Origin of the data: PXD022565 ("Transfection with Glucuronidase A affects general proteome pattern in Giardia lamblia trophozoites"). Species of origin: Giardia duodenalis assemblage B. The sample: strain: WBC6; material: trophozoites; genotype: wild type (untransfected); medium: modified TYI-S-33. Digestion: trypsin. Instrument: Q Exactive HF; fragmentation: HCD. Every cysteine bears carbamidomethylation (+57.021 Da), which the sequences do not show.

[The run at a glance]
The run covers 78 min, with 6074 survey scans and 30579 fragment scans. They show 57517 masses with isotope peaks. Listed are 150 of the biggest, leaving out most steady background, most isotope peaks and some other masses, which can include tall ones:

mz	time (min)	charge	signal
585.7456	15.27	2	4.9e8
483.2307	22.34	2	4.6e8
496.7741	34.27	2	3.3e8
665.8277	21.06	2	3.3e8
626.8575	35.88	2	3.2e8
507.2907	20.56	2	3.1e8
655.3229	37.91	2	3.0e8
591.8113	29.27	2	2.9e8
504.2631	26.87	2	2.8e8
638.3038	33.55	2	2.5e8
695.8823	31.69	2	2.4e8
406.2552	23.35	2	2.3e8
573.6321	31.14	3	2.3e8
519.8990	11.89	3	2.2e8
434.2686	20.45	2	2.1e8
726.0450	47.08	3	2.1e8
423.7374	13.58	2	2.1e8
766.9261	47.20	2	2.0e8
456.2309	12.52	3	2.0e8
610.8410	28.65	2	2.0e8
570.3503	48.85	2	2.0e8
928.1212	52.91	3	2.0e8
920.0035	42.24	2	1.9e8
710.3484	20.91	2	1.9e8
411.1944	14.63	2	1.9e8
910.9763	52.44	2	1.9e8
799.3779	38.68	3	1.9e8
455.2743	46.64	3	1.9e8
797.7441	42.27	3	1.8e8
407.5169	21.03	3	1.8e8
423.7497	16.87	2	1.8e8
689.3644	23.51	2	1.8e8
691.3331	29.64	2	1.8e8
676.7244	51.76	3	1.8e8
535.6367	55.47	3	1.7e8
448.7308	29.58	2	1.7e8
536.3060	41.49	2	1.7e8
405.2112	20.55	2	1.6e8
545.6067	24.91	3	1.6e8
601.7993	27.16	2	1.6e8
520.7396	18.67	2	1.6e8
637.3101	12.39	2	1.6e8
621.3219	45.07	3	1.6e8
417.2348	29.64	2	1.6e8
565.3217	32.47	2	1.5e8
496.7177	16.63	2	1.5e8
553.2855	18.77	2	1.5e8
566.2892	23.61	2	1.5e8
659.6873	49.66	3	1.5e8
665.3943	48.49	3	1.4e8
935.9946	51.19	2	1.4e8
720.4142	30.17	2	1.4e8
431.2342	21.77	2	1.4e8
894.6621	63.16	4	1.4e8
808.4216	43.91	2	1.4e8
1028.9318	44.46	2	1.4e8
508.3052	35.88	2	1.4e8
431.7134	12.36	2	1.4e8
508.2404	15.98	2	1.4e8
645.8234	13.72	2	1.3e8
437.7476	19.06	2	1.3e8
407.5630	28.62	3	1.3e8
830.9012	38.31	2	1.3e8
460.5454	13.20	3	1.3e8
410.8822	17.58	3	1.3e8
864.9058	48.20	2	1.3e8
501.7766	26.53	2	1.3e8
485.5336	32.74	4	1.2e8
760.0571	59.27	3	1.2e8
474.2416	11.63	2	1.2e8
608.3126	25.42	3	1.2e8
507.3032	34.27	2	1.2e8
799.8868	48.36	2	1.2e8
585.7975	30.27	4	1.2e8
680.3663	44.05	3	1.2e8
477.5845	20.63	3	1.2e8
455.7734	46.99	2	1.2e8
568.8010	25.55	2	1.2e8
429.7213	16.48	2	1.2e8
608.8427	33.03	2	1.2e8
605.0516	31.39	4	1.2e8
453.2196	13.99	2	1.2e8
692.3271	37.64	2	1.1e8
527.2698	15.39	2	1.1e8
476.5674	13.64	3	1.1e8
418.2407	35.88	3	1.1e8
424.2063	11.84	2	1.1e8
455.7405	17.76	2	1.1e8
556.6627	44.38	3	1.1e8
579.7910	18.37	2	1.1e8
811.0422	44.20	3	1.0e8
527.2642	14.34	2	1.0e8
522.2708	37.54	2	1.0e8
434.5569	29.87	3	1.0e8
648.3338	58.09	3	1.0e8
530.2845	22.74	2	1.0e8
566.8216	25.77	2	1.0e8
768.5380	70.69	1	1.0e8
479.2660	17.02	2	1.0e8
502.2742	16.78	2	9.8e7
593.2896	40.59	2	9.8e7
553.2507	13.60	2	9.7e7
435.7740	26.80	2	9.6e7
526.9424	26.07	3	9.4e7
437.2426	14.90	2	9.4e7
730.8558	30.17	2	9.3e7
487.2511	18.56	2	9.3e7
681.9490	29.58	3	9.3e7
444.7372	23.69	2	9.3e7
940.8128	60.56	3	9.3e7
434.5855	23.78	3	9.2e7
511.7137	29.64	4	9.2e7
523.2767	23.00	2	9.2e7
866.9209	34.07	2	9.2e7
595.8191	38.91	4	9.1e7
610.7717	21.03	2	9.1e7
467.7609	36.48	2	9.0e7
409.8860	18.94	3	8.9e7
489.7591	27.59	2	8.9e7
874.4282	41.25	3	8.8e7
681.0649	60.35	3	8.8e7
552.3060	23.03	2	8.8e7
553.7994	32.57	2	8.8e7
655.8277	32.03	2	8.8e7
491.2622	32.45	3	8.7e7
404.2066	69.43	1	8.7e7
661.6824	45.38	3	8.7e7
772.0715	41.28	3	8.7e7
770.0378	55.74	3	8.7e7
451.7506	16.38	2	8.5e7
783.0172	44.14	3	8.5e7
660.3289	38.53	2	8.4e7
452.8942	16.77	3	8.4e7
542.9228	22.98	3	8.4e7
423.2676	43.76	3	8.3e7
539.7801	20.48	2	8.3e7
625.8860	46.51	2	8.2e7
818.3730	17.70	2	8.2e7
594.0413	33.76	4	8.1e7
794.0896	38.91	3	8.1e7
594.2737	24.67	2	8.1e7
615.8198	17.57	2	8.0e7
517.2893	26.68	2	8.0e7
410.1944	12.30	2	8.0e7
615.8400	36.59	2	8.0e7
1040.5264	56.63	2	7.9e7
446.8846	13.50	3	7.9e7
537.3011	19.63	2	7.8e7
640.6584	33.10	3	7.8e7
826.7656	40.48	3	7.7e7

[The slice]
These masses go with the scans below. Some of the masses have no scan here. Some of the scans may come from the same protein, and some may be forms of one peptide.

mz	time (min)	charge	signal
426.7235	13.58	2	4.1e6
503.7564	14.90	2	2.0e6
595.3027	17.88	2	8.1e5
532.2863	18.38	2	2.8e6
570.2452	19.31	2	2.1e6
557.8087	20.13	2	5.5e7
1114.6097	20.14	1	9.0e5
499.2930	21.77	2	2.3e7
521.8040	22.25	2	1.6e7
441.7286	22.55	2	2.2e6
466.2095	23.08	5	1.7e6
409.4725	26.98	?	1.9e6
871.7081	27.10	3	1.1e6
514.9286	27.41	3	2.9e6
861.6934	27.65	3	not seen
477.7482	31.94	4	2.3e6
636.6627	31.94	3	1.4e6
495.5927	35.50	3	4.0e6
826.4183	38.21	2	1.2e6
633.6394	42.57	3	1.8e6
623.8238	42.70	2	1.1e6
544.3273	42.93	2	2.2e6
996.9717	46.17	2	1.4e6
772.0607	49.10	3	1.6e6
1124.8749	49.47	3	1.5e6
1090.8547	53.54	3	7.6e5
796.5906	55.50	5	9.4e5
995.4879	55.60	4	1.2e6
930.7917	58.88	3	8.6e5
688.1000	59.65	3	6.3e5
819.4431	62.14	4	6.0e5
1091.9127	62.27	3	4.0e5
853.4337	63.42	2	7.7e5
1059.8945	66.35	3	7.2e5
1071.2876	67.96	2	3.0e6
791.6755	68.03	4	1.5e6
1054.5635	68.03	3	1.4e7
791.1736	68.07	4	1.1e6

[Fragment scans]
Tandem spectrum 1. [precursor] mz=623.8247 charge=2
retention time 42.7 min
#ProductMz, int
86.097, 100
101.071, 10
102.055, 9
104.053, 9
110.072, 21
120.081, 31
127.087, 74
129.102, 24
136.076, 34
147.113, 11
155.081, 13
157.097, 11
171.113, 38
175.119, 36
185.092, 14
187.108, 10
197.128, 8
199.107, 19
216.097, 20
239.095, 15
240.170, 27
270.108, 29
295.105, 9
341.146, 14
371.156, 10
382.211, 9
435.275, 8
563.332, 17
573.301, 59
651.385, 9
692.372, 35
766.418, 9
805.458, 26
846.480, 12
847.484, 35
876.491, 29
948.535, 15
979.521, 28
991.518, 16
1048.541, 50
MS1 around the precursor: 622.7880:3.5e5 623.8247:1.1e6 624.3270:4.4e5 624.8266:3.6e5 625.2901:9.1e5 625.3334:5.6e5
Explained peaks: 175.12 y1 +R; 435.28 y3 +FI; 563.33 y4 +Q; 692.37 y5 +E; 805.46 y6 +L; 876.49 y7 +A; 991.52 y8 +D; 1048.54 y9 +G; 573.30 y10²⁺ +P; 199.11 b2 +TP; 371.16 b4 +GD; 171.11 a2; 127.09 PG-CO internal; 155.08 PG internal; 270.11 PGD internal; 341.15 PGDA internal; 86.10 immonium L/I; 101.07 immonium Q; 102.06 immonium E; 120.08 immonium F
Rank 1: TPGDALEQFIR 99%

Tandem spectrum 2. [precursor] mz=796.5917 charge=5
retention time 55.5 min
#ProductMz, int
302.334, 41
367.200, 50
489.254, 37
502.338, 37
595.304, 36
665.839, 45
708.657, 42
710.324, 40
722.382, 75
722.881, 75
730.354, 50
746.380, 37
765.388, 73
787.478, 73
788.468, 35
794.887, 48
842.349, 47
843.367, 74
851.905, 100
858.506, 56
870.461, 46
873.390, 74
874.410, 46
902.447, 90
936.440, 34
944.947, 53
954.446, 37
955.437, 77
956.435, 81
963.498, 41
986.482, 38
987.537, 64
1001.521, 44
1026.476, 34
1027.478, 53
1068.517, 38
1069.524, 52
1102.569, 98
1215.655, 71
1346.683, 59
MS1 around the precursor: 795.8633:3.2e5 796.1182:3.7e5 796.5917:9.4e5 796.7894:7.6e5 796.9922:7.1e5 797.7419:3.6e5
Explained peaks: 367.20 y3 +YGK; 765.39 y7; 902.45 y8 +H; 1001.52 y9 +V; 665.84 y12²⁺ +TDI; 730.35 y13²⁺ +E; 794.89 y14²⁺ +E; 851.91 y15²⁺ +N; 944.95 y16²⁺ +W; 1026.48 y17²⁺ +Y; 870.46 b15²⁺; 963.50 b16²⁺ +W; 936.44 y16-NH3²⁺
Rank 1: LDLDNEEDKKLLVDVWYWNEETDIVHNGQVYGK via the M+2 peak 90%

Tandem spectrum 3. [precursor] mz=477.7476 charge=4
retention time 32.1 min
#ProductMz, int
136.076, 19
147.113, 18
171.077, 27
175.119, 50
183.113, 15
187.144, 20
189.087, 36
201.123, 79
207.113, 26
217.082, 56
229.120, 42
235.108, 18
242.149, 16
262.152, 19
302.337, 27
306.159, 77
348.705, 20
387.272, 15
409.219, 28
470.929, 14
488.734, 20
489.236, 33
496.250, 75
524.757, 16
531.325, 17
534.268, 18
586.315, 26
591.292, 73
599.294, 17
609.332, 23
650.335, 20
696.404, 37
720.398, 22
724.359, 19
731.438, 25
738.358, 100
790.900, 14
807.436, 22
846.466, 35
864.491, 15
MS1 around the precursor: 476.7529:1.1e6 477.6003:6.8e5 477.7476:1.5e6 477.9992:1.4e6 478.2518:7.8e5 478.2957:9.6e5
Explained peaks: 175.12 y1 +R; 262.15 y2 +S; 409.22 y3 +F; 496.25 y4 +S; 609.33 y5 +I; 724.36 y6 +D; 790.90 y14²⁺; 229.12 b2 +VE; 650.34 b12²⁺; 201.12 a2
Rank 1: VEVEEGKKDGLDISFSR 99%

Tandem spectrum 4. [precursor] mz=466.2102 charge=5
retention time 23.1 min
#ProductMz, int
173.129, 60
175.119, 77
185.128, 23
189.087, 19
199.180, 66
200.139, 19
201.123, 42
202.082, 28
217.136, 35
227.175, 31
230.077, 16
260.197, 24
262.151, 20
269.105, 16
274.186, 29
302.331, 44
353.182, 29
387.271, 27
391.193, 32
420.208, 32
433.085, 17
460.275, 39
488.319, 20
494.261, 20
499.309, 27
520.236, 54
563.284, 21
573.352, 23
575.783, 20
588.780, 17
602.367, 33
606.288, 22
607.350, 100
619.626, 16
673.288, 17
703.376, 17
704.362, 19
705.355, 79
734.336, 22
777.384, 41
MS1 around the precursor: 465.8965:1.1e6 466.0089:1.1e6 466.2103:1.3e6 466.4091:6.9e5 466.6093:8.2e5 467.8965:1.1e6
Explained peaks: 175.12 y1 +R; 274.19 y2 +V; 387.27 y3 +L; 488.32 y4 +T; 602.37 y5 +N; 575.78 y9²⁺; 619.63 y14³⁺; 202.08 b2 +SN
Rank 1: SNMHHYVCFHCNHNTLVR via the M+1 peak 90%

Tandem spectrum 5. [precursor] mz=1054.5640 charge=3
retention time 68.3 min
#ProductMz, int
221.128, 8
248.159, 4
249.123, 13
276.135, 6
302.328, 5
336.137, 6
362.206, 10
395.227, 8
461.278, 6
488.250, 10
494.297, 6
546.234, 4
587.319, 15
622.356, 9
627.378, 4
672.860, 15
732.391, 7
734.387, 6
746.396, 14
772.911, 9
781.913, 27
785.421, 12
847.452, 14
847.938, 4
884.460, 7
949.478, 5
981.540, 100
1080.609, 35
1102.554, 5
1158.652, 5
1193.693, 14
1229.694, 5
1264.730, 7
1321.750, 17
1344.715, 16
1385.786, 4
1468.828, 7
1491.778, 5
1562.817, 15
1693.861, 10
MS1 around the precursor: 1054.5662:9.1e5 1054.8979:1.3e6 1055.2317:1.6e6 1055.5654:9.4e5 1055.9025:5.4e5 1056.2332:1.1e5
Explained peaks: 248.16 y2 +TK; 395.23 y3 +F; 494.30 y4 +V; 622.36 y6 +GA; 785.42 y7 +Y; 981.54 y9 +PV; 1080.61 y10 +V; 1193.69 y11 +L; 1264.73 y12 +A; 1321.75 y13 +G; 1468.83 y14 +F; 249.12 b2 +TF; 362.21 b3 +L; 461.28 b4 +V; 1158.65 b10; 1229.69 b11 +A; 1344.72 b12 +D; 672.86 b12²⁺; 1491.78 b13 +F; 746.40 b13²⁺; 1562.82 b14 +A; 781.91 b14²⁺; 1693.86 b15 +M; 949.48 b17²⁺ +FG; 772.91 b14-H2O²⁺; 221.13 a2; 276.14 FGA internal; 336.14 MFG internal; 488.25 PVYGA internal; 587.32 PVYGAV internal
Rank 1: TFLVTERPTIADFAMFGALVPVYGAVFTK 99%

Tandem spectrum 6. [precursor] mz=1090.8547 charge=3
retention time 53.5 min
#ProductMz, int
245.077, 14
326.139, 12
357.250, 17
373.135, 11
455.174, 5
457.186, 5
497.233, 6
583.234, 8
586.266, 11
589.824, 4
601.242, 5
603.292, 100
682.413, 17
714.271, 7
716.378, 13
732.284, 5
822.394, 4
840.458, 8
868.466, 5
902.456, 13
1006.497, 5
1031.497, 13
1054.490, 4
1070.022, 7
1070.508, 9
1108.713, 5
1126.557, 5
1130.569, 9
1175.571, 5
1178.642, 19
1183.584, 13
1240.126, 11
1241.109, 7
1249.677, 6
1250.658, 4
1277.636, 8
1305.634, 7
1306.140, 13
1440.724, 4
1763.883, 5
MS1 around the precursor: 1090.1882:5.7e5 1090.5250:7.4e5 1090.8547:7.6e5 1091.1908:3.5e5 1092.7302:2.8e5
Explained peaks: -
Rank 1: no reliable match

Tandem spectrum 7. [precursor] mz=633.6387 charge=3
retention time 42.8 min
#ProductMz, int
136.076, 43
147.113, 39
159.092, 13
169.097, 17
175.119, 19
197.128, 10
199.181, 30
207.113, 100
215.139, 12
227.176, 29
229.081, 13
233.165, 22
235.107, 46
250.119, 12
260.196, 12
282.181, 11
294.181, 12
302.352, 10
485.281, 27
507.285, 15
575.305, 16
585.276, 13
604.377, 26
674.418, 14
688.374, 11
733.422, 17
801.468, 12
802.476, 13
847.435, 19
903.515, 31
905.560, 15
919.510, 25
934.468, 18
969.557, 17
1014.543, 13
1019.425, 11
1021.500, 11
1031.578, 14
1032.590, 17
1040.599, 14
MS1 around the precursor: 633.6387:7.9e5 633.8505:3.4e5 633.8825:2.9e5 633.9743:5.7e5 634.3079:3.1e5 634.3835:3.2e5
Explained peaks: -
Rank 1: no confident match

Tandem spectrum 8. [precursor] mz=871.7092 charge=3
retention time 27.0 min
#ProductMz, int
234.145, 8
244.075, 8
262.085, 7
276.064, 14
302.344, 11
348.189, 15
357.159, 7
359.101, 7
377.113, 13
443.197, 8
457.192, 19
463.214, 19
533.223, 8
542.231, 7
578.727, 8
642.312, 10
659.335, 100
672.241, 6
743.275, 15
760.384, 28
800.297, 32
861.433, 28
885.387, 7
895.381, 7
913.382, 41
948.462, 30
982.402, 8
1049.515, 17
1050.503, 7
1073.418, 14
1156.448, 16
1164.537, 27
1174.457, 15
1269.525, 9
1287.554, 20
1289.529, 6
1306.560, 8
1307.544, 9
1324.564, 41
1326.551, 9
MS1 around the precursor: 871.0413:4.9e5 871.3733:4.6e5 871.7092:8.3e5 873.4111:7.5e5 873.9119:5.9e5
Explained peaks: 234.15 y2 +SK; 348.19 y3 +N; 463.21 y4 +D; 659.34 y6 +PV; 760.38 y7 +T; 861.43 y8 +T; 948.46 y9 +S; 1049.52 y10 +T; 1164.54 y11 +D; 1324.56 y12 +C; 672.24 b6; 743.28 b7 +A; 800.30 b8 +G; 913.38 b9 +I; 457.19 b9²⁺; 1073.42 b10 +C; 1174.46 b11 +T; 1287.55 b12 +I; 642.31 y6-NH3; 1306.56 y12-H2O; 1307.54 y12-NH3; 895.38 b9-H2O; 1156.45 b11-H2O; 578.73 b11-H2O²⁺; 1269.53 b12-H2O; 885.39 a9; 244.08 TC-H2O internal; 262.09 TC internal; 276.06 CD internal; 359.10 CDT-H2O internal; 377.11 CDT internal
Rank 1: GSHTCEAGICTICDTSTTPVDNSK via the M+2 peak 99%

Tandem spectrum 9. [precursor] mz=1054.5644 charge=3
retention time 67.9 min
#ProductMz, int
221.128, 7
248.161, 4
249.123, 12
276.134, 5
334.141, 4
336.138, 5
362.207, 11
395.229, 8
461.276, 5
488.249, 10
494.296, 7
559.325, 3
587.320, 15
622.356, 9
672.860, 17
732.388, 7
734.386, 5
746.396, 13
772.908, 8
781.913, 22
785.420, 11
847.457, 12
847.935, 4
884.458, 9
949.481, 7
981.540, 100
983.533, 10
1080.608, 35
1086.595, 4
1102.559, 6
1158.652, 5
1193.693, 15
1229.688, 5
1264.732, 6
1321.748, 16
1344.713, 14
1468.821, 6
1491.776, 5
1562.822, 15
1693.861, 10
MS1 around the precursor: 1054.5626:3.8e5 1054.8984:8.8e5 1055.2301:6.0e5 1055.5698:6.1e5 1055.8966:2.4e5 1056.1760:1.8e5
The same precursor as scan 5 and at about the same time. The peaks in common include scan 5's y6, y7, y9, y10, y11, y12, y13 and y14.
Explained peaks: 248.16 y2 +TK; 395.23 y3 +F; 494.30 y4 +V; 622.36 y6 +GA; 785.42 y7 +Y; 981.54 y9 +PV; 1080.61 y10 +V; 1193.69 y11 +L; 1264.73 y12 +A; 1321.75 y13 +G; 1468.82 y14 +F; 249.12 b2 +TF; 362.21 b3 +L; 461.28 b4 +V; 1158.65 b10; 1229.69 b11 +A; 1344.71 b12 +D; 672.86 b12²⁺; 1491.78 b13 +F; 746.40 b13²⁺; 1562.82 b14 +A; 781.91 b14²⁺; 1693.86 b15 +M; 949.48 b17²⁺ +FG; 772.91 b14-H2O²⁺; 221.13 a2; 276.13 FGA internal; 334.14 ADF internal; 336.14 MFG internal; 488.25 PVYGA internal; 587.32 PVYGAV internal
Rank 1: TFLVTERPTIADFAMFGALVPVYGAVFTK 99%

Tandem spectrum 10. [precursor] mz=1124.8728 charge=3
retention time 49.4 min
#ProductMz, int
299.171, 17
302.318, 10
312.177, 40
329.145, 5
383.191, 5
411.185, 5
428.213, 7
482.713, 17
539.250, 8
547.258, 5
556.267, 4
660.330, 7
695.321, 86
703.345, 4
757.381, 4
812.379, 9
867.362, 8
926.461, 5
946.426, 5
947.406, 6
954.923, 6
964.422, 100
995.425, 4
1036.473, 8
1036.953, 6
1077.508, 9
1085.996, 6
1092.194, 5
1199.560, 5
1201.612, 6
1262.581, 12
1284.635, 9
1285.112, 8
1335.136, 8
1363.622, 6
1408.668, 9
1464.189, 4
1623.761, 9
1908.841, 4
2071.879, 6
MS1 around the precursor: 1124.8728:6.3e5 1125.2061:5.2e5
Explained peaks: 312.18 y2 +HR; 695.32 y6; 867.36 y8 +GD; 964.42 y9 +P; 482.71 y9²⁺; 1077.51 y10 +I; 539.25 y10²⁺; 1262.58 y12 +GQ; 1363.62 y13 +T; 1623.76 y15 +PY; 812.38 y15²⁺; 1908.84 y19; 954.92 y19²⁺; 1036.47 y20²⁺ +Y; 1086.00 y21²⁺ +V; 1199.56 y23²⁺ +NL; 1335.14 y26²⁺ +TGL; 1408.67 y27²⁺ +F; 299.17 b3 +LNA; 428.21 b4 +E; 556.27 b5 +Q; 703.35 b6 +F; 1201.61 b11; 946.43 y9-H2O; 947.41 y9-NH3; 1464.19 y28-NH3²⁺; 411.19 b4-NH3; 329.15 AEQ internal; 383.19 IPGD internal; 660.33 PYTGQI internal
Rank 1: LNAEQFTGLNLVYGGGNPYTGQIPGDPNGDHR via the M+1 peak 99%

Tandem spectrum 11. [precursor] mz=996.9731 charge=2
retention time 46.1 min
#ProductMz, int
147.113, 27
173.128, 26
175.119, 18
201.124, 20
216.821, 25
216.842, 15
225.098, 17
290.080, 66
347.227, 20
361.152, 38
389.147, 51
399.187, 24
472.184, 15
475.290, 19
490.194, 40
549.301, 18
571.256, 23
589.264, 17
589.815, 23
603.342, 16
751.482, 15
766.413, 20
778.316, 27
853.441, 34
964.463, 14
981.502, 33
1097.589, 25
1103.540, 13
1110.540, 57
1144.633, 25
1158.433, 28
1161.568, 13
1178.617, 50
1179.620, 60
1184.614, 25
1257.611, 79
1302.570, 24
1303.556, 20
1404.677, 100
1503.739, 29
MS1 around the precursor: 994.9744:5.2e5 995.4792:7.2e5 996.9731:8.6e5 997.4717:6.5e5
Explained peaks: 147.11 y1 +K; 347.23 y3 +SL; 475.29 y4 +Q; 603.34 y5 +Q; 766.41 y6 +Y; 853.44 y7 +S; 981.50 y8 +Q; 1110.54 y9 +E; 1257.61 y10 +F; 1404.68 y11 +F; 1503.74 y12 +V; 201.12 b2 +SL; 361.15 b3 +C; 490.19 b4 +E; 589.26 b5 +V; 964.46 y8-NH3; 472.18 b4-H2O; 571.26 b5-H2O; 173.13 a2; 290.08 CE internal; 389.15 CEV internal
Rank 1: SLCEVFFEQSYQQSLK 99%

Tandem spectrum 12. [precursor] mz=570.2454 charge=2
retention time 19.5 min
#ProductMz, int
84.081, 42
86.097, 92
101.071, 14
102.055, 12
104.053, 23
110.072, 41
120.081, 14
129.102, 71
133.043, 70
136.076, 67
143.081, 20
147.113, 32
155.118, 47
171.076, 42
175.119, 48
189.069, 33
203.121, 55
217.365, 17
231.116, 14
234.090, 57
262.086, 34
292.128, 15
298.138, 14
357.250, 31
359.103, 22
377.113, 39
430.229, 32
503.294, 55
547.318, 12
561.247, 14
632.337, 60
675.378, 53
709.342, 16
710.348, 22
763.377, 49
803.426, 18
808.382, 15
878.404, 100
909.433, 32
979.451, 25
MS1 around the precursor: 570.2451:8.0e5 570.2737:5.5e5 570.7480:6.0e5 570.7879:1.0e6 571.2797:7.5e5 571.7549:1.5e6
Explained peaks: 175.12 y1 +R; 503.29 y4 +SQL; 632.34 y5 +E; 763.38 y6 +M; 878.40 y7 +D; 979.45 y8 +T; 262.09 b2 +CT; 377.11 b3 +D; 359.10 b3-H2O; 133.04 a1; 234.09 a2; 86.10 immonium L/I; 101.07 immonium Q; 102.06 immonium E; 104.05 immonium M
Rank 1: CTDMESQLR 99%

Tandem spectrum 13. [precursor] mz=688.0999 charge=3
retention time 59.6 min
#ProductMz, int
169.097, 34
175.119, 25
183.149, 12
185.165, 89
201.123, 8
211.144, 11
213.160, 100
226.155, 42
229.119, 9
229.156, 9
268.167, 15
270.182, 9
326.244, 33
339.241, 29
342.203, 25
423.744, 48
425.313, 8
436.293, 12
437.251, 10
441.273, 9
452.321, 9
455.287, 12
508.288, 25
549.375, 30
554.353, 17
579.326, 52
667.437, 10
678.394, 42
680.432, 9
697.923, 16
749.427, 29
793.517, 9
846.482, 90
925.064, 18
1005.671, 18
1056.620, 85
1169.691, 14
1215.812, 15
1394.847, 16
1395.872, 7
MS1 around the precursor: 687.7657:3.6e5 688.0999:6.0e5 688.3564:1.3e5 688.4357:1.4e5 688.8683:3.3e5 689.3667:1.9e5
Explained peaks: 175.12 y1 +R; 437.25 y3 +VY; 508.29 y4 +A; 579.33 y5 +A; 678.39 y6 +V; 749.43 y7 +A; 846.48 y8 +P; 423.74 y8²⁺; 1056.62 y10 +PL; 1169.69 y11 +L; 1394.85 y13 +PK; 697.92 y13²⁺; 925.06 y17²⁺; 213.16 b2 +IV; 326.24 b3 +I; 425.31 b4 +V; 554.35 b5 +E; 667.44 b6 +L; 1005.67 b9 +PKL; 1215.81 b11 +PL; 185.17 a2; 169.10 PA internal; 183.15 LP-CO internal; 201.12 VE-CO internal; 211.14 LP internal; 226.16 PK internal; 229.12 VE internal; 268.17 PAV internal; 339.24 LPK internal; 342.20 IVE internal; 436.29 PKLP internal; 441.27 VIVE internal; 452.32 LPKL internal; 455.29 IVEL internal; 549.38 PKLPL internal
Rank 1: IVIVELPKLPLPAVAAVYR via the M+1 peak 99%

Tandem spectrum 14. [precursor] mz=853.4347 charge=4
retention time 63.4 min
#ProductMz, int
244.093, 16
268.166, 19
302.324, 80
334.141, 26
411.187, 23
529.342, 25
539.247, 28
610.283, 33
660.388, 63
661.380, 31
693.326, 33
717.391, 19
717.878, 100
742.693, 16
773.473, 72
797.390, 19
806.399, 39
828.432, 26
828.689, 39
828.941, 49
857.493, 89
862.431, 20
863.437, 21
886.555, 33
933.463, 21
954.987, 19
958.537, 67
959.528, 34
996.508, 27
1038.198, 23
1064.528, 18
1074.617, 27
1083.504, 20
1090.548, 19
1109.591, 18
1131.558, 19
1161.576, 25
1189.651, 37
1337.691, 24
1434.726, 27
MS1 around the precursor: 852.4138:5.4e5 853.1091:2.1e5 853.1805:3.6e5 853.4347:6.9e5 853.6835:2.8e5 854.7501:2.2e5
Explained peaks: -
Rank 1: no reliable match

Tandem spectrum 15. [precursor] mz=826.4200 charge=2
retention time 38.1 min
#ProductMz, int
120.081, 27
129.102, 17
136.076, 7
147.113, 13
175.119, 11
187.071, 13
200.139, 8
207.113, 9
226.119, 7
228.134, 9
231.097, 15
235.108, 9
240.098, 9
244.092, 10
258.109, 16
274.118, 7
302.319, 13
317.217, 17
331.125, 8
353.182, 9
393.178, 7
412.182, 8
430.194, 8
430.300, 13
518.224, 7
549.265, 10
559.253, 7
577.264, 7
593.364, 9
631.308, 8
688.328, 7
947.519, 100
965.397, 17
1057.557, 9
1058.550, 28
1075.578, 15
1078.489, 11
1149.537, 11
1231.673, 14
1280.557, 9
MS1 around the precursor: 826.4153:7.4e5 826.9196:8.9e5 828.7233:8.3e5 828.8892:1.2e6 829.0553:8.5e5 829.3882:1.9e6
Explained peaks: 147.11 y1 +K; 317.22 y3 +GI; 430.30 y4 +I; 593.36 y5 +Y; 947.52 y8 +PQE; 1075.58 y9 +Q; 1231.67 y11 +GV; 235.11 b2 +FS; 577.26 b6; 129.10 y1-H2O; 1057.56 y9-H2O; 1058.55 y9-NH3; 274.12 b3-H2O; 559.25 b6-H2O; 207.11 a2; 549.27 a6; 187.07 GE internal; 200.14 VQ-CO internal; 226.12 QP internal; 228.13 VQ internal; 240.10 QE-H2O internal; 244.09 GEG internal; 258.11 QE internal; 331.13 SGEG internal; 518.22 PQEY internal; 631.31 PQEYI internal; 688.33 PQEYIG internal; 120.08 immonium F; 136.08 immonium Y
Rank 1: FSGEGVQPQEYIGIK 99%

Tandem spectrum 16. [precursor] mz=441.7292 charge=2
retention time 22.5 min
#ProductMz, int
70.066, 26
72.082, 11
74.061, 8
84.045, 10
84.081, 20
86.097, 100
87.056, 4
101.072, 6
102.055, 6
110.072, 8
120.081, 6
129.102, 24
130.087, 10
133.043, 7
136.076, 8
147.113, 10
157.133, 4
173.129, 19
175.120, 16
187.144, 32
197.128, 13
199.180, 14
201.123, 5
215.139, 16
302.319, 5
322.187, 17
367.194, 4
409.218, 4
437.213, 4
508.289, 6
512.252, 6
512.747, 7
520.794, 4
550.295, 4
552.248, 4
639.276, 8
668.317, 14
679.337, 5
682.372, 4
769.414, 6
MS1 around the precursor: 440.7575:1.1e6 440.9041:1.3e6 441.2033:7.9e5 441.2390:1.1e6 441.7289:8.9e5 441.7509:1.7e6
Explained peaks: 175.12 y1 +R; 409.22 y3 +AY; 508.29 y4 +V; 668.32 y5 +C; 215.14 b2 +TL; 197.13 b2-H2O; 74.06 a1; 187.14 a2; 72.08 immonium V; 86.10 immonium L/I; 133.04 immonium C(cam); 136.08 immonium Y
Rank 1: TLCVAYR 98%

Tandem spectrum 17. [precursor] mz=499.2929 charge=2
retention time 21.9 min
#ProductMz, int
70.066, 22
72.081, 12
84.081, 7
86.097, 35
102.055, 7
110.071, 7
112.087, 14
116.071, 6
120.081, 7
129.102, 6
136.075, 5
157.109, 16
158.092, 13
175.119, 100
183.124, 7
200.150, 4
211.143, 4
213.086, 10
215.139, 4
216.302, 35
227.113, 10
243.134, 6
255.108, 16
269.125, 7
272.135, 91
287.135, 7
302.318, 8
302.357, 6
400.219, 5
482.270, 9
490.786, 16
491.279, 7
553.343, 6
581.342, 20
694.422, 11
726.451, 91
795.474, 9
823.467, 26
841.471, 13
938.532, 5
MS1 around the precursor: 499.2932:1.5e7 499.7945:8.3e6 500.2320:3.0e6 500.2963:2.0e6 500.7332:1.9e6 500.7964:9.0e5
Explained peaks: 175.12 y1 +R; 726.45 y6; 841.47 y7 +D; 272.14 b2 +RD; 482.27 b4 +PL; 581.34 b5 +V; 694.42 b6 +I; 823.47 b7 +E; 157.11 y1-H2O; 158.09 y1-NH3; 287.14 y2-NH3; 400.22 y3-NH3; 255.11 b2-NH3; 553.34 a5; 795.47 a7; 211.14 PL internal; 213.09 DP internal; 215.14 IE-CO internal; 243.13 IE internal; 70.07 immonium P; 72.08 immonium V; 86.10 immonium L/I; 102.06 immonium E; 112.09 immonium R-NH3
Rank 1: RDPLVIER 99%

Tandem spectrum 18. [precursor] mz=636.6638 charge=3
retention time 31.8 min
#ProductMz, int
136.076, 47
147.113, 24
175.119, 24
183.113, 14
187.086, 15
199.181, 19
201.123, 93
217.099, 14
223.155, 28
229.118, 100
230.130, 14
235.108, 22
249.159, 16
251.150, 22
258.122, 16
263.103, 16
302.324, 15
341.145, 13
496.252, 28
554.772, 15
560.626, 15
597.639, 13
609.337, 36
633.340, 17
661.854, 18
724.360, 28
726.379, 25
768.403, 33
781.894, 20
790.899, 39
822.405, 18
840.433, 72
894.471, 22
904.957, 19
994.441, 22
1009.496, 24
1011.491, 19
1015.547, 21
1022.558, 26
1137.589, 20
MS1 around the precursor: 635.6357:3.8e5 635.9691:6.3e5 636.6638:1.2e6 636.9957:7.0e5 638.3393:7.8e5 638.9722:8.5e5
The same neutral mass as scan 3, in a different charge state and at about the same time. Shared peaks include scan 3's b2, y1, y4, y5, y6 and y14²⁺.
Explained peaks: 175.12 y1 +R; 496.25 y4 +SFS; 609.34 y5 +I; 724.36 y6 +D; 894.47 y8 +GL; 1009.50 y9 +D; 1137.59 y10 +K; 661.85 y12²⁺ +GK; 726.38 y13²⁺ +E; 790.90 y14²⁺ +E; 840.43 y15²⁺ +V; 560.63 y15³⁺; 904.96 y16²⁺ +E; 229.12 b2 +VE; 781.89 y14-H2O²⁺; 201.12 a2; 217.10 SF-H2O internal; 235.11 SF internal
Rank 1: VEVEEGKKDGLDISFSR 99%

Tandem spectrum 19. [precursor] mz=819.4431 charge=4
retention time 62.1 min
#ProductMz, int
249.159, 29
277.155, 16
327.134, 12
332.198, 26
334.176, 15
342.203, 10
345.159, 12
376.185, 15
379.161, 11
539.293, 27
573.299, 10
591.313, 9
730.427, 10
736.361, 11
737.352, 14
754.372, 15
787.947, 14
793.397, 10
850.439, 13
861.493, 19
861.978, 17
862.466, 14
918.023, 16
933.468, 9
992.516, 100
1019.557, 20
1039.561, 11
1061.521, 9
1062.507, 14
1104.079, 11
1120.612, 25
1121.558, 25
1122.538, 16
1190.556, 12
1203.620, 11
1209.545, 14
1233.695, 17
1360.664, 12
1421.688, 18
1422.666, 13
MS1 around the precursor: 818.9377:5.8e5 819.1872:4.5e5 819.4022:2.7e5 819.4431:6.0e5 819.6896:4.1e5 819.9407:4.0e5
Explained peaks: 539.29 y5; 334.18 y6²⁺ +Q; 992.52 y9 +PVE; 1120.61 y10 +K; 1233.70 y11 +L; 730.43 y13²⁺ +LL; 787.95 y14²⁺ +D; 861.49 y15²⁺ +F; 918.02 y16²⁺ +L; 1039.56 y18²⁺ +NE; 1104.08 y19²⁺ +E; 1203.62 y21²⁺ +AQ; 591.31 b5; 754.37 b6 +Y; 573.30 b5-H2O; 736.36 b6-H2O; 737.35 b6-NH3; 850.44 b7-NH3; 249.16 YI-CO internal; 277.16 YI internal; 327.13 YY internal; 342.20 DLL internal; 376.19 LFD internal; 379.16 NTY internal
Rank 1: VLNTYYIAQENELFDLLLKPVEQPSHAK via the M+2 peak 90%

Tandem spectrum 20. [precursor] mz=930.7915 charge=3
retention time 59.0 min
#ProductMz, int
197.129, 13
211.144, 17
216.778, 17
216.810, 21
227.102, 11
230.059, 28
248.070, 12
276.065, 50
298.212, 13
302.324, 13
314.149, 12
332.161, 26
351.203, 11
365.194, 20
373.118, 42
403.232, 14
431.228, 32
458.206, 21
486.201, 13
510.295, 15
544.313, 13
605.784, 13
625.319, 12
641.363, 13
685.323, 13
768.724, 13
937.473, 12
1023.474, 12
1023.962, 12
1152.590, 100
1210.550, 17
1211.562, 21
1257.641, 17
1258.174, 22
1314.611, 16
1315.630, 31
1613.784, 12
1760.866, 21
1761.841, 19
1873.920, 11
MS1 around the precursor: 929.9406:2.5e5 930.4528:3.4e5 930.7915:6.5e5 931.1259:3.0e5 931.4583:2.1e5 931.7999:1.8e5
Explained peaks: 510.30 y4; 625.32 y5 +D; 1613.78 y14; 1760.87 y15 +F; 1873.92 y16 +I; 937.47 y16²⁺; 1152.59 y20²⁺; 1257.64 y22²⁺ +PL; 276.07 b2 +CD; 373.12 b3 +P; 486.20 b4 +L; 248.07 a2; 458.21 a4; 314.15 PSF-H2O internal; 332.16 PSF internal; 431.23 PSFV internal; 544.31 PSFVI internal; 641.36 PLPSFV internal
Rank 1: CDPLPSFVIFTDTDKDTLVDSYLK via the M+1 peak 90%

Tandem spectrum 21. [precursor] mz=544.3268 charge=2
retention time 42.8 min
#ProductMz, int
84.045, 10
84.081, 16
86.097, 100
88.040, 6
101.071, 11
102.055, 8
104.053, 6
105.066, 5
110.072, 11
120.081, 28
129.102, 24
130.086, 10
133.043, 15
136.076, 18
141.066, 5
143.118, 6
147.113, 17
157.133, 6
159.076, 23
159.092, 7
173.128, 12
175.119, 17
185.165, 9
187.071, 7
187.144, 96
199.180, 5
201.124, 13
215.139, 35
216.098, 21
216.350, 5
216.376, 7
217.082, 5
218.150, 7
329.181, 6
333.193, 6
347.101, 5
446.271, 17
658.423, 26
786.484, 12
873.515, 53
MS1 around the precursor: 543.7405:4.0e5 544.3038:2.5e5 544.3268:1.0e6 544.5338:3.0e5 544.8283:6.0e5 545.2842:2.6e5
Explained peaks: 175.12 y1 +R; 446.27 y4 +SAL; 658.42 y6 +IV; 786.48 y7 +Q; 873.52 y8 +S; 215.14 b2 +TL; 187.14 a2; 141.07 SA-H2O internal; 159.08 SA internal; 173.13 LS-CO internal; 201.12 LS internal; 216.10 SQ internal; 329.18 LSQ internal; 84.05 immonium Q-NH3; 86.10 immonium L/I; 101.07 immonium Q
Rank 1: TLSQIVSALR 99%

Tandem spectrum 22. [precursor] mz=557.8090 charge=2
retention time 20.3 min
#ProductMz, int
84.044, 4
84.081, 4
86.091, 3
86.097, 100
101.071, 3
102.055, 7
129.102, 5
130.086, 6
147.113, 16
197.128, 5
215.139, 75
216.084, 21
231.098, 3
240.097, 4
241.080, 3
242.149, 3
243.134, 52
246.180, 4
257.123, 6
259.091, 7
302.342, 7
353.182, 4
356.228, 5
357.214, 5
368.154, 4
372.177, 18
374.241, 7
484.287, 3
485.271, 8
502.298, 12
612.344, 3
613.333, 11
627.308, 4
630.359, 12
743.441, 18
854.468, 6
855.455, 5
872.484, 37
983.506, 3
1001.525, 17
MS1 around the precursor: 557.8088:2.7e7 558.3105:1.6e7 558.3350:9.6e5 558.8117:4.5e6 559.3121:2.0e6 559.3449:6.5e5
Explained peaks: 147.11 y1 +K; 246.18 y2 +V; 374.24 y3 +Q; 502.30 y4 +Q; 630.36 y5 +Q; 743.44 y6 +L; 872.48 y7 +E; 1001.53 y8 +E; 243.13 b2 +IE; 372.18 b3 +E; 129.10 y1-H2O; 130.09 y1-NH3; 356.23 y3-H2O; 357.21 y3-NH3; 484.29 y4-H2O; 485.27 y4-NH3; 613.33 y5-NH3; 854.47 y7-H2O; 855.46 y7-NH3; 215.14 a2; 231.10 EE-CO internal; 241.08 EE-H2O internal; 242.15 LQ internal; 257.12 QQ internal; 259.09 EE internal; 84.04 immonium E-H2O; 84.08 immonium K-NH3; 86.10 immonium L/I; 101.07 immonium Q; 102.06 immonium E
Rank 1: IEELQQQVK 99%

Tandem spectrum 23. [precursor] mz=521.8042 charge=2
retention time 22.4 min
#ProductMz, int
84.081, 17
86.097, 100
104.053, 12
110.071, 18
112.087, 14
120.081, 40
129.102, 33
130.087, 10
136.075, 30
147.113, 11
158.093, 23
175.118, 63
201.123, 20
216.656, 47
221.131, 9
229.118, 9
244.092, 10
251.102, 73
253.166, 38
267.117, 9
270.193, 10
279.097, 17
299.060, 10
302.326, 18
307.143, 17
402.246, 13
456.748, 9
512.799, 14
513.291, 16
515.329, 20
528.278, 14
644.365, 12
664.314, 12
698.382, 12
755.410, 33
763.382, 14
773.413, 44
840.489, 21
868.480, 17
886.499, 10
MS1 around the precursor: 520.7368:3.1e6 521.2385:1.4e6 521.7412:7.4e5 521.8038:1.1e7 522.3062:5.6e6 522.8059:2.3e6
Explained peaks: 175.12 y1 +R; 402.25 y4 +GGL; 515.33 y5 +L; 644.37 y6 +E; 773.41 y7 +E; 270.19 b2 +LR; 528.28 b4 +EE; 698.38 b6 +LG; 755.41 b7 +G; 868.48 b8 +L; 158.09 y1-NH3; 456.75 y8-NH3²⁺; 253.17 b2-NH3; 840.49 a8; 512.80 precursor-H2O²⁺; 513.29 precursor-NH3²⁺; 86.10 immonium L/I; 112.09 immonium R-NH3
Rank 1: LREELGGLR 99%

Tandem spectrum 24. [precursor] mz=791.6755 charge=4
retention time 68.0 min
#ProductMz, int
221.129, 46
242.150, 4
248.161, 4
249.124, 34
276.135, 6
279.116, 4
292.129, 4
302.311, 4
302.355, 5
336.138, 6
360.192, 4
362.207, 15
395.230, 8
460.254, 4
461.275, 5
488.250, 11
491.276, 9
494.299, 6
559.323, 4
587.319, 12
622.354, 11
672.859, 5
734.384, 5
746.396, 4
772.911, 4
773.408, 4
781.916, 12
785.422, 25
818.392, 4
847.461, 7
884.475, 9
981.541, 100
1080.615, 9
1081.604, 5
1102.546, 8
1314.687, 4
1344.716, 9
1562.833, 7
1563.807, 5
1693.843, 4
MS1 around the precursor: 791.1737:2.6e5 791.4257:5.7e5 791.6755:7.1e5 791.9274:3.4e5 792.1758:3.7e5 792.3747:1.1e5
Explained peaks: 248.16 y2 +TK; 395.23 y3 +F; 494.30 y4 +V; 622.35 y6 +GA; 785.42 y7 +Y; 884.48 y8 +V; 981.54 y9 +P; 491.28 y9²⁺; 1080.62 y10 +V; 249.12 b2 +TF; 362.21 b3 +L; 461.28 b4 +V; 847.46 b7 +TER; 1344.72 b12; 672.86 b12²⁺; 746.40 b13²⁺ +F; 1562.83 b14 +A; 781.92 b14²⁺; 1693.84 b15 +M; 772.91 b14-H2O²⁺; 773.41 b14-NH3²⁺; 221.13 a2; 242.15 GAL internal; 276.14 FGA internal; 279.12 MF internal; 292.13 YGA internal; 336.14 MFG internal; 360.19 PVY internal; 488.25 PVYGA internal; 587.32 PVYGAV internal
Rank 1: TFLVTERPTIADFAMFGALVPVYGAVFTK via the M+2 peak 99%

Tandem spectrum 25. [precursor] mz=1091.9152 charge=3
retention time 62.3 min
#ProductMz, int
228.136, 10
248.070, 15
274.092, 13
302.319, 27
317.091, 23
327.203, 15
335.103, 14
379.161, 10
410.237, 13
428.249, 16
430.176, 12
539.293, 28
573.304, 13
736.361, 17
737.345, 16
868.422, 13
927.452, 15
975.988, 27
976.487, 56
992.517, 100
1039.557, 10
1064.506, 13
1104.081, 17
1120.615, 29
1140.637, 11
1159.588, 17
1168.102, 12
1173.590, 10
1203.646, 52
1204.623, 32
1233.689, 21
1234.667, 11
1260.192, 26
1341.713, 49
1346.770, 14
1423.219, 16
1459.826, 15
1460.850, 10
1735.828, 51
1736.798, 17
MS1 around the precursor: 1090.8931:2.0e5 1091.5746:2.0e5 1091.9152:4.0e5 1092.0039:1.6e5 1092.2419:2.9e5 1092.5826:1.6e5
Explained peaks: 539.29 y5; 992.52 y9; 1120.62 y10 +K; 1233.69 y11 +L; 1346.77 y12 +L; 1039.56 y18²⁺; 1104.08 y19²⁺ +E; 1168.10 y20²⁺ +Q; 1203.65 y21²⁺ +A; 1260.19 y22²⁺ +I; 1341.71 y23²⁺ +Y; 1423.22 y24²⁺ +Y; 327.20 b3 +VLN; 428.25 b4 +T; 1159.59 y20-NH3²⁺; 410.24 b4-H2O; 573.30 b5-H2O; 736.36 b6-H2O; 737.35 b6-NH3; 228.14 LN internal; 379.16 NTY internal
Rank 1: VLNTYYIAQENELFDLLLKPVEQPSHAK via the M+1 peak 90%

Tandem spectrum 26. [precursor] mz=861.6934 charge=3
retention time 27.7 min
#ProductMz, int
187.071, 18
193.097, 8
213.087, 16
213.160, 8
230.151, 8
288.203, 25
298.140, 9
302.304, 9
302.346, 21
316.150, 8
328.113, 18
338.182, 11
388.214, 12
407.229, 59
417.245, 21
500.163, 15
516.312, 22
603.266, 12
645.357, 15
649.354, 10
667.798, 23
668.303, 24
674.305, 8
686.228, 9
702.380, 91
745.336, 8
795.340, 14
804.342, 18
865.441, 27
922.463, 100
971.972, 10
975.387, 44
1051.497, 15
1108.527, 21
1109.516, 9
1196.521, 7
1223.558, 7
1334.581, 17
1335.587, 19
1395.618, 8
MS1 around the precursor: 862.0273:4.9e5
Explained peaks: -
Rank 1: no confident match
Several fragments fit a peptide of similar m/z: TKEEDAADDPDDGDGEGYGEVEIR/3 at m/z 861.36, with 230.15 b2; 288.20 y2; 417.25 y3; 516.31 y4; 603.27 b5; 645.36 y5; 702.38 y6; 745.34 b7; 865.44 y7; 922.46 y8; 975.39 b9; 1108.53 y10; 1223.56 y11

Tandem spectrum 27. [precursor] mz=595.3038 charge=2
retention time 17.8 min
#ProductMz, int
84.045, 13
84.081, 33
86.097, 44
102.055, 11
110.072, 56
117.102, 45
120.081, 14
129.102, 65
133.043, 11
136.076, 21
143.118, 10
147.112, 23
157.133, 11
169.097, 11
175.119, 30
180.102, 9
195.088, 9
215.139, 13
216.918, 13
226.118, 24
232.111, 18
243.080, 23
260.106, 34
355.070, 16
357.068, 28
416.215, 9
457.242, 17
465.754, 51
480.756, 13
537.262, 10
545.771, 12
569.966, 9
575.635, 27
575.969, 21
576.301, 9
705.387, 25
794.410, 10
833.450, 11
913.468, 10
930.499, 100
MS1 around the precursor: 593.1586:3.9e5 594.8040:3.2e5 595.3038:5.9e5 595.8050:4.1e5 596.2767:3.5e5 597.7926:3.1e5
Explained peaks: 175.12 y1 +R; 705.39 y6; 833.45 y7 +Q; 930.50 y8 +P; 465.75 y8²⁺; 545.77 y9²⁺ +C; 260.11 b2 +VC; 913.47 y8-NH3; 457.24 y8-NH3²⁺; 232.11 a2; 84.05 immonium Q-NH3; 86.10 immonium L/I; 133.04 immonium C(cam)
Rank 1: VCPQNTITTR 99%

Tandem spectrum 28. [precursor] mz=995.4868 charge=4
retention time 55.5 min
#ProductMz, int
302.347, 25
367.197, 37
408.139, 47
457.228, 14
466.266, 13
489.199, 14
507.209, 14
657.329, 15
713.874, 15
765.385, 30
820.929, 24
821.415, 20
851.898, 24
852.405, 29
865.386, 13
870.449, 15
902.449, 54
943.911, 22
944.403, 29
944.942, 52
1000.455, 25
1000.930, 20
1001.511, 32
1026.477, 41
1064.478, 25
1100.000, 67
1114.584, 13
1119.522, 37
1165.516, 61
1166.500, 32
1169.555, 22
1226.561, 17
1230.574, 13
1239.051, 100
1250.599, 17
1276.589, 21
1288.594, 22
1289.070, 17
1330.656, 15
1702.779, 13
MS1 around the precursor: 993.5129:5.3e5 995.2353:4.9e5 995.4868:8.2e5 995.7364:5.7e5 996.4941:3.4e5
Explained peaks: 367.20 y3 +YGK; 466.27 y4 +V; 765.39 y7 +NGQ; 902.45 y8 +H; 1001.51 y9 +V; 1114.58 y10 +I; 1330.66 y12 +TD; 1702.78 y15 +NEE; 851.90 y15²⁺; 944.94 y16²⁺ +W; 1026.48 y17²⁺ +Y; 1119.52 y18²⁺ +W; 1226.56 y20²⁺ +DV; 1288.59 y32³⁺; 457.23 b4; 944.40 b8; 657.33 b11²⁺ +KKL; 713.87 b12²⁺ +L; 820.93 b14²⁺ +VD; 870.45 b15²⁺ +V; 1250.60 b20-H2O²⁺; 852.41 y15²⁺ isotope
Rank 1: LDLDNEEDKKLLVDVWYWNEETDIVHNGQVYGK via the M+2 peak 99%

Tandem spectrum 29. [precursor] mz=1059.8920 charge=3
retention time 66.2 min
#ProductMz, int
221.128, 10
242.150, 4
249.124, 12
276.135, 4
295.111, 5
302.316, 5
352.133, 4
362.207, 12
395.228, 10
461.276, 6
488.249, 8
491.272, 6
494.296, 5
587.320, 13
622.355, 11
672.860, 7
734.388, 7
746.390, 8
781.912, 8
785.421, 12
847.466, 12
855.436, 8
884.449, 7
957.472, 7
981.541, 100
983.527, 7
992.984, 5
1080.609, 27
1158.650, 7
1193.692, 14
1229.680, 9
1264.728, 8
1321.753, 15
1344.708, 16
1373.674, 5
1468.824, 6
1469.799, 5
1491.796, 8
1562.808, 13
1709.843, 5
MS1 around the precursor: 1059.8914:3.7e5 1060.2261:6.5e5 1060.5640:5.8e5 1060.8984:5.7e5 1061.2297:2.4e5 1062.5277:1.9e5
Compared with scan 9, the neutral mass is about 15.98 Da heavier. Shared peaks include scan 9's y6, y7, y9, y10, y11, y12, y13 and y14. Moved by the same mass, divided by the ion's charge: scan 9's b15 to 1709.84, b17²⁺ to 957.47.
Explained peaks: 395.23 y3 +FTK; 494.30 y4 +V; 622.36 y6 +GA; 785.42 y7 +Y; 981.54 y9 +PV; 491.27 y9²⁺; 1080.61 y10 +V; 1193.69 y11 +L; 1264.73 y12 +A; 1321.75 y13 +G; 1468.82 y14 +F; 249.12 b2 +TF; 362.21 b3 +L; 461.28 b4 +V; 847.47 b7 +TER; 1158.65 b10 +PTI; 1229.68 b11 +A; 1344.71 b12 +D; 672.86 b12²⁺; 1491.80 b13 +F; 746.39 b13²⁺; 1562.81 b14 +A; 781.91 b14²⁺; 1709.84 b15 +M[Oxidation]; 855.44 b15²⁺; 957.47 b17²⁺ +FG; 992.98 b18²⁺ +A; 221.13 a2; 242.15 GAL internal; 276.14 FGA internal; 295.11 M[Oxidation]F internal; 352.13 M[Oxidation]FG internal; 488.25 PVYGA internal; 587.32 PVYGAV internal
Rank 1: TFLVTERPTIADFAM[Oxidation]FGALVPVYGAVFTK 99%

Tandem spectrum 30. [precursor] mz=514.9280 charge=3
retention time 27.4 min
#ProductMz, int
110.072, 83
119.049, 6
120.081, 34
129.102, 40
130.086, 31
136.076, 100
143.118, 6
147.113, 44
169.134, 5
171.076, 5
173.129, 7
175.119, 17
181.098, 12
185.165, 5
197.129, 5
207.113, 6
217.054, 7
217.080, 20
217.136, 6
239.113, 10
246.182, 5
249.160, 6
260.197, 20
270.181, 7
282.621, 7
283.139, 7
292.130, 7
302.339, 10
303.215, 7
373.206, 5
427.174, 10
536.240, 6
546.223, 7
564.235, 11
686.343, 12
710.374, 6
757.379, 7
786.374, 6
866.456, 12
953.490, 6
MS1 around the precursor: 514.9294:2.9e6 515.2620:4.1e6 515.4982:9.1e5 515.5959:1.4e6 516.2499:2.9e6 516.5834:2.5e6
Explained peaks: 147.11 y1 +K; 260.20 y2 +L; 866.46 y7; 239.11 b2 +HT; 427.17 b4 +MG; 564.24 b5 +H; 282.62 b5²⁺; 129.10 y1-H2O; 130.09 y1-NH3; 546.22 b5-H2O; 536.24 a5; 217.08 DT internal; 110.07 immonium H; 136.08 immonium Y
Rank 1: HTMGHLNDTYILK 99%

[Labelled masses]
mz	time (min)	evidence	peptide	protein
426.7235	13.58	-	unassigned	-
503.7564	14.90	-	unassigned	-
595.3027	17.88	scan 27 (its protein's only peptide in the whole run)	VCPQNTITTR	Alpha-12 giardin (A0A132NMZ7) (rests on one peptide)
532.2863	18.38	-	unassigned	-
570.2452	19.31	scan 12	CTDMESQLR	-
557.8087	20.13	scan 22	IEELQQQVK	-
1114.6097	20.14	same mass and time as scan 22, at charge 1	IEELQQQVK	-
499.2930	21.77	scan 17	RDPLVIER	-
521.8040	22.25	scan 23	LREELGGLR	-
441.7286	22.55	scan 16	TLCVAYR	-
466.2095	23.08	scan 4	SNMHHYVCFHCNHNTLVR via the M+1 peak	-
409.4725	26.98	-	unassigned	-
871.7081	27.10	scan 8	GSHTCEAGICTICDTSTTPVDNSK via the M+2 peak	-
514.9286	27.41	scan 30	HTMGHLNDTYILK	-
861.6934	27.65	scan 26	unassigned	-
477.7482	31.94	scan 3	VEVEEGKKDGLDISFSR	-
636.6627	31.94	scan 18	VEVEEGKKDGLDISFSR	-
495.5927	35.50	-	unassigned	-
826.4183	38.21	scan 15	FSGEGVQPQEYIGIK	-
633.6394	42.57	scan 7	unassigned	-
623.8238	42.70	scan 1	TPGDALEQFIR	-
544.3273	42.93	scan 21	TLSQIVSALR	-
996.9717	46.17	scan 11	SLCEVFFEQSYQQSLK	-
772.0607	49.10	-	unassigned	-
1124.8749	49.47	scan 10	LNAEQFTGLNLVYGGGNPYTGQIPGDPNGDHR via the M+1 peak	-
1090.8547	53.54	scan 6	unassigned	-
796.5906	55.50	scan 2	LDLDNEEDKKLLVDVWYWNEETDIVHNGQVYGK via the M+2 peak	-
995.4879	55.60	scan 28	LDLDNEEDKKLLVDVWYWNEETDIVHNGQVYGK via the M+2 peak	-
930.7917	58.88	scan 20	CDPLPSFVIFTDTDKDTLVDSYLK via the M+1 peak	-
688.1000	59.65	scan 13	IVIVELPKLPLPAVAAVYR via the M+1 peak	-
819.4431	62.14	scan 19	VLNTYYIAQENELFDLLLKPVEQPSHAK via the M+2 peak	-
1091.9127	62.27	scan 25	VLNTYYIAQENELFDLLLKPVEQPSHAK via the M+1 peak	-
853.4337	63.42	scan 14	unassigned	-
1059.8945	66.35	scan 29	TFLVTERPTIADFAM[Oxidation]FGALVPVYGAVFTK	-
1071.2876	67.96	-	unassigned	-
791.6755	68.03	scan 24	TFLVTERPTIADFAMFGALVPVYGAVFTK via the M+2 peak	-
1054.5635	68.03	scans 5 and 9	TFLVTERPTIADFAMFGALVPVYGAVFTK	-
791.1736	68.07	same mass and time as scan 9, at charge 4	TFLVTERPTIADFAMFGALVPVYGAVFTK	-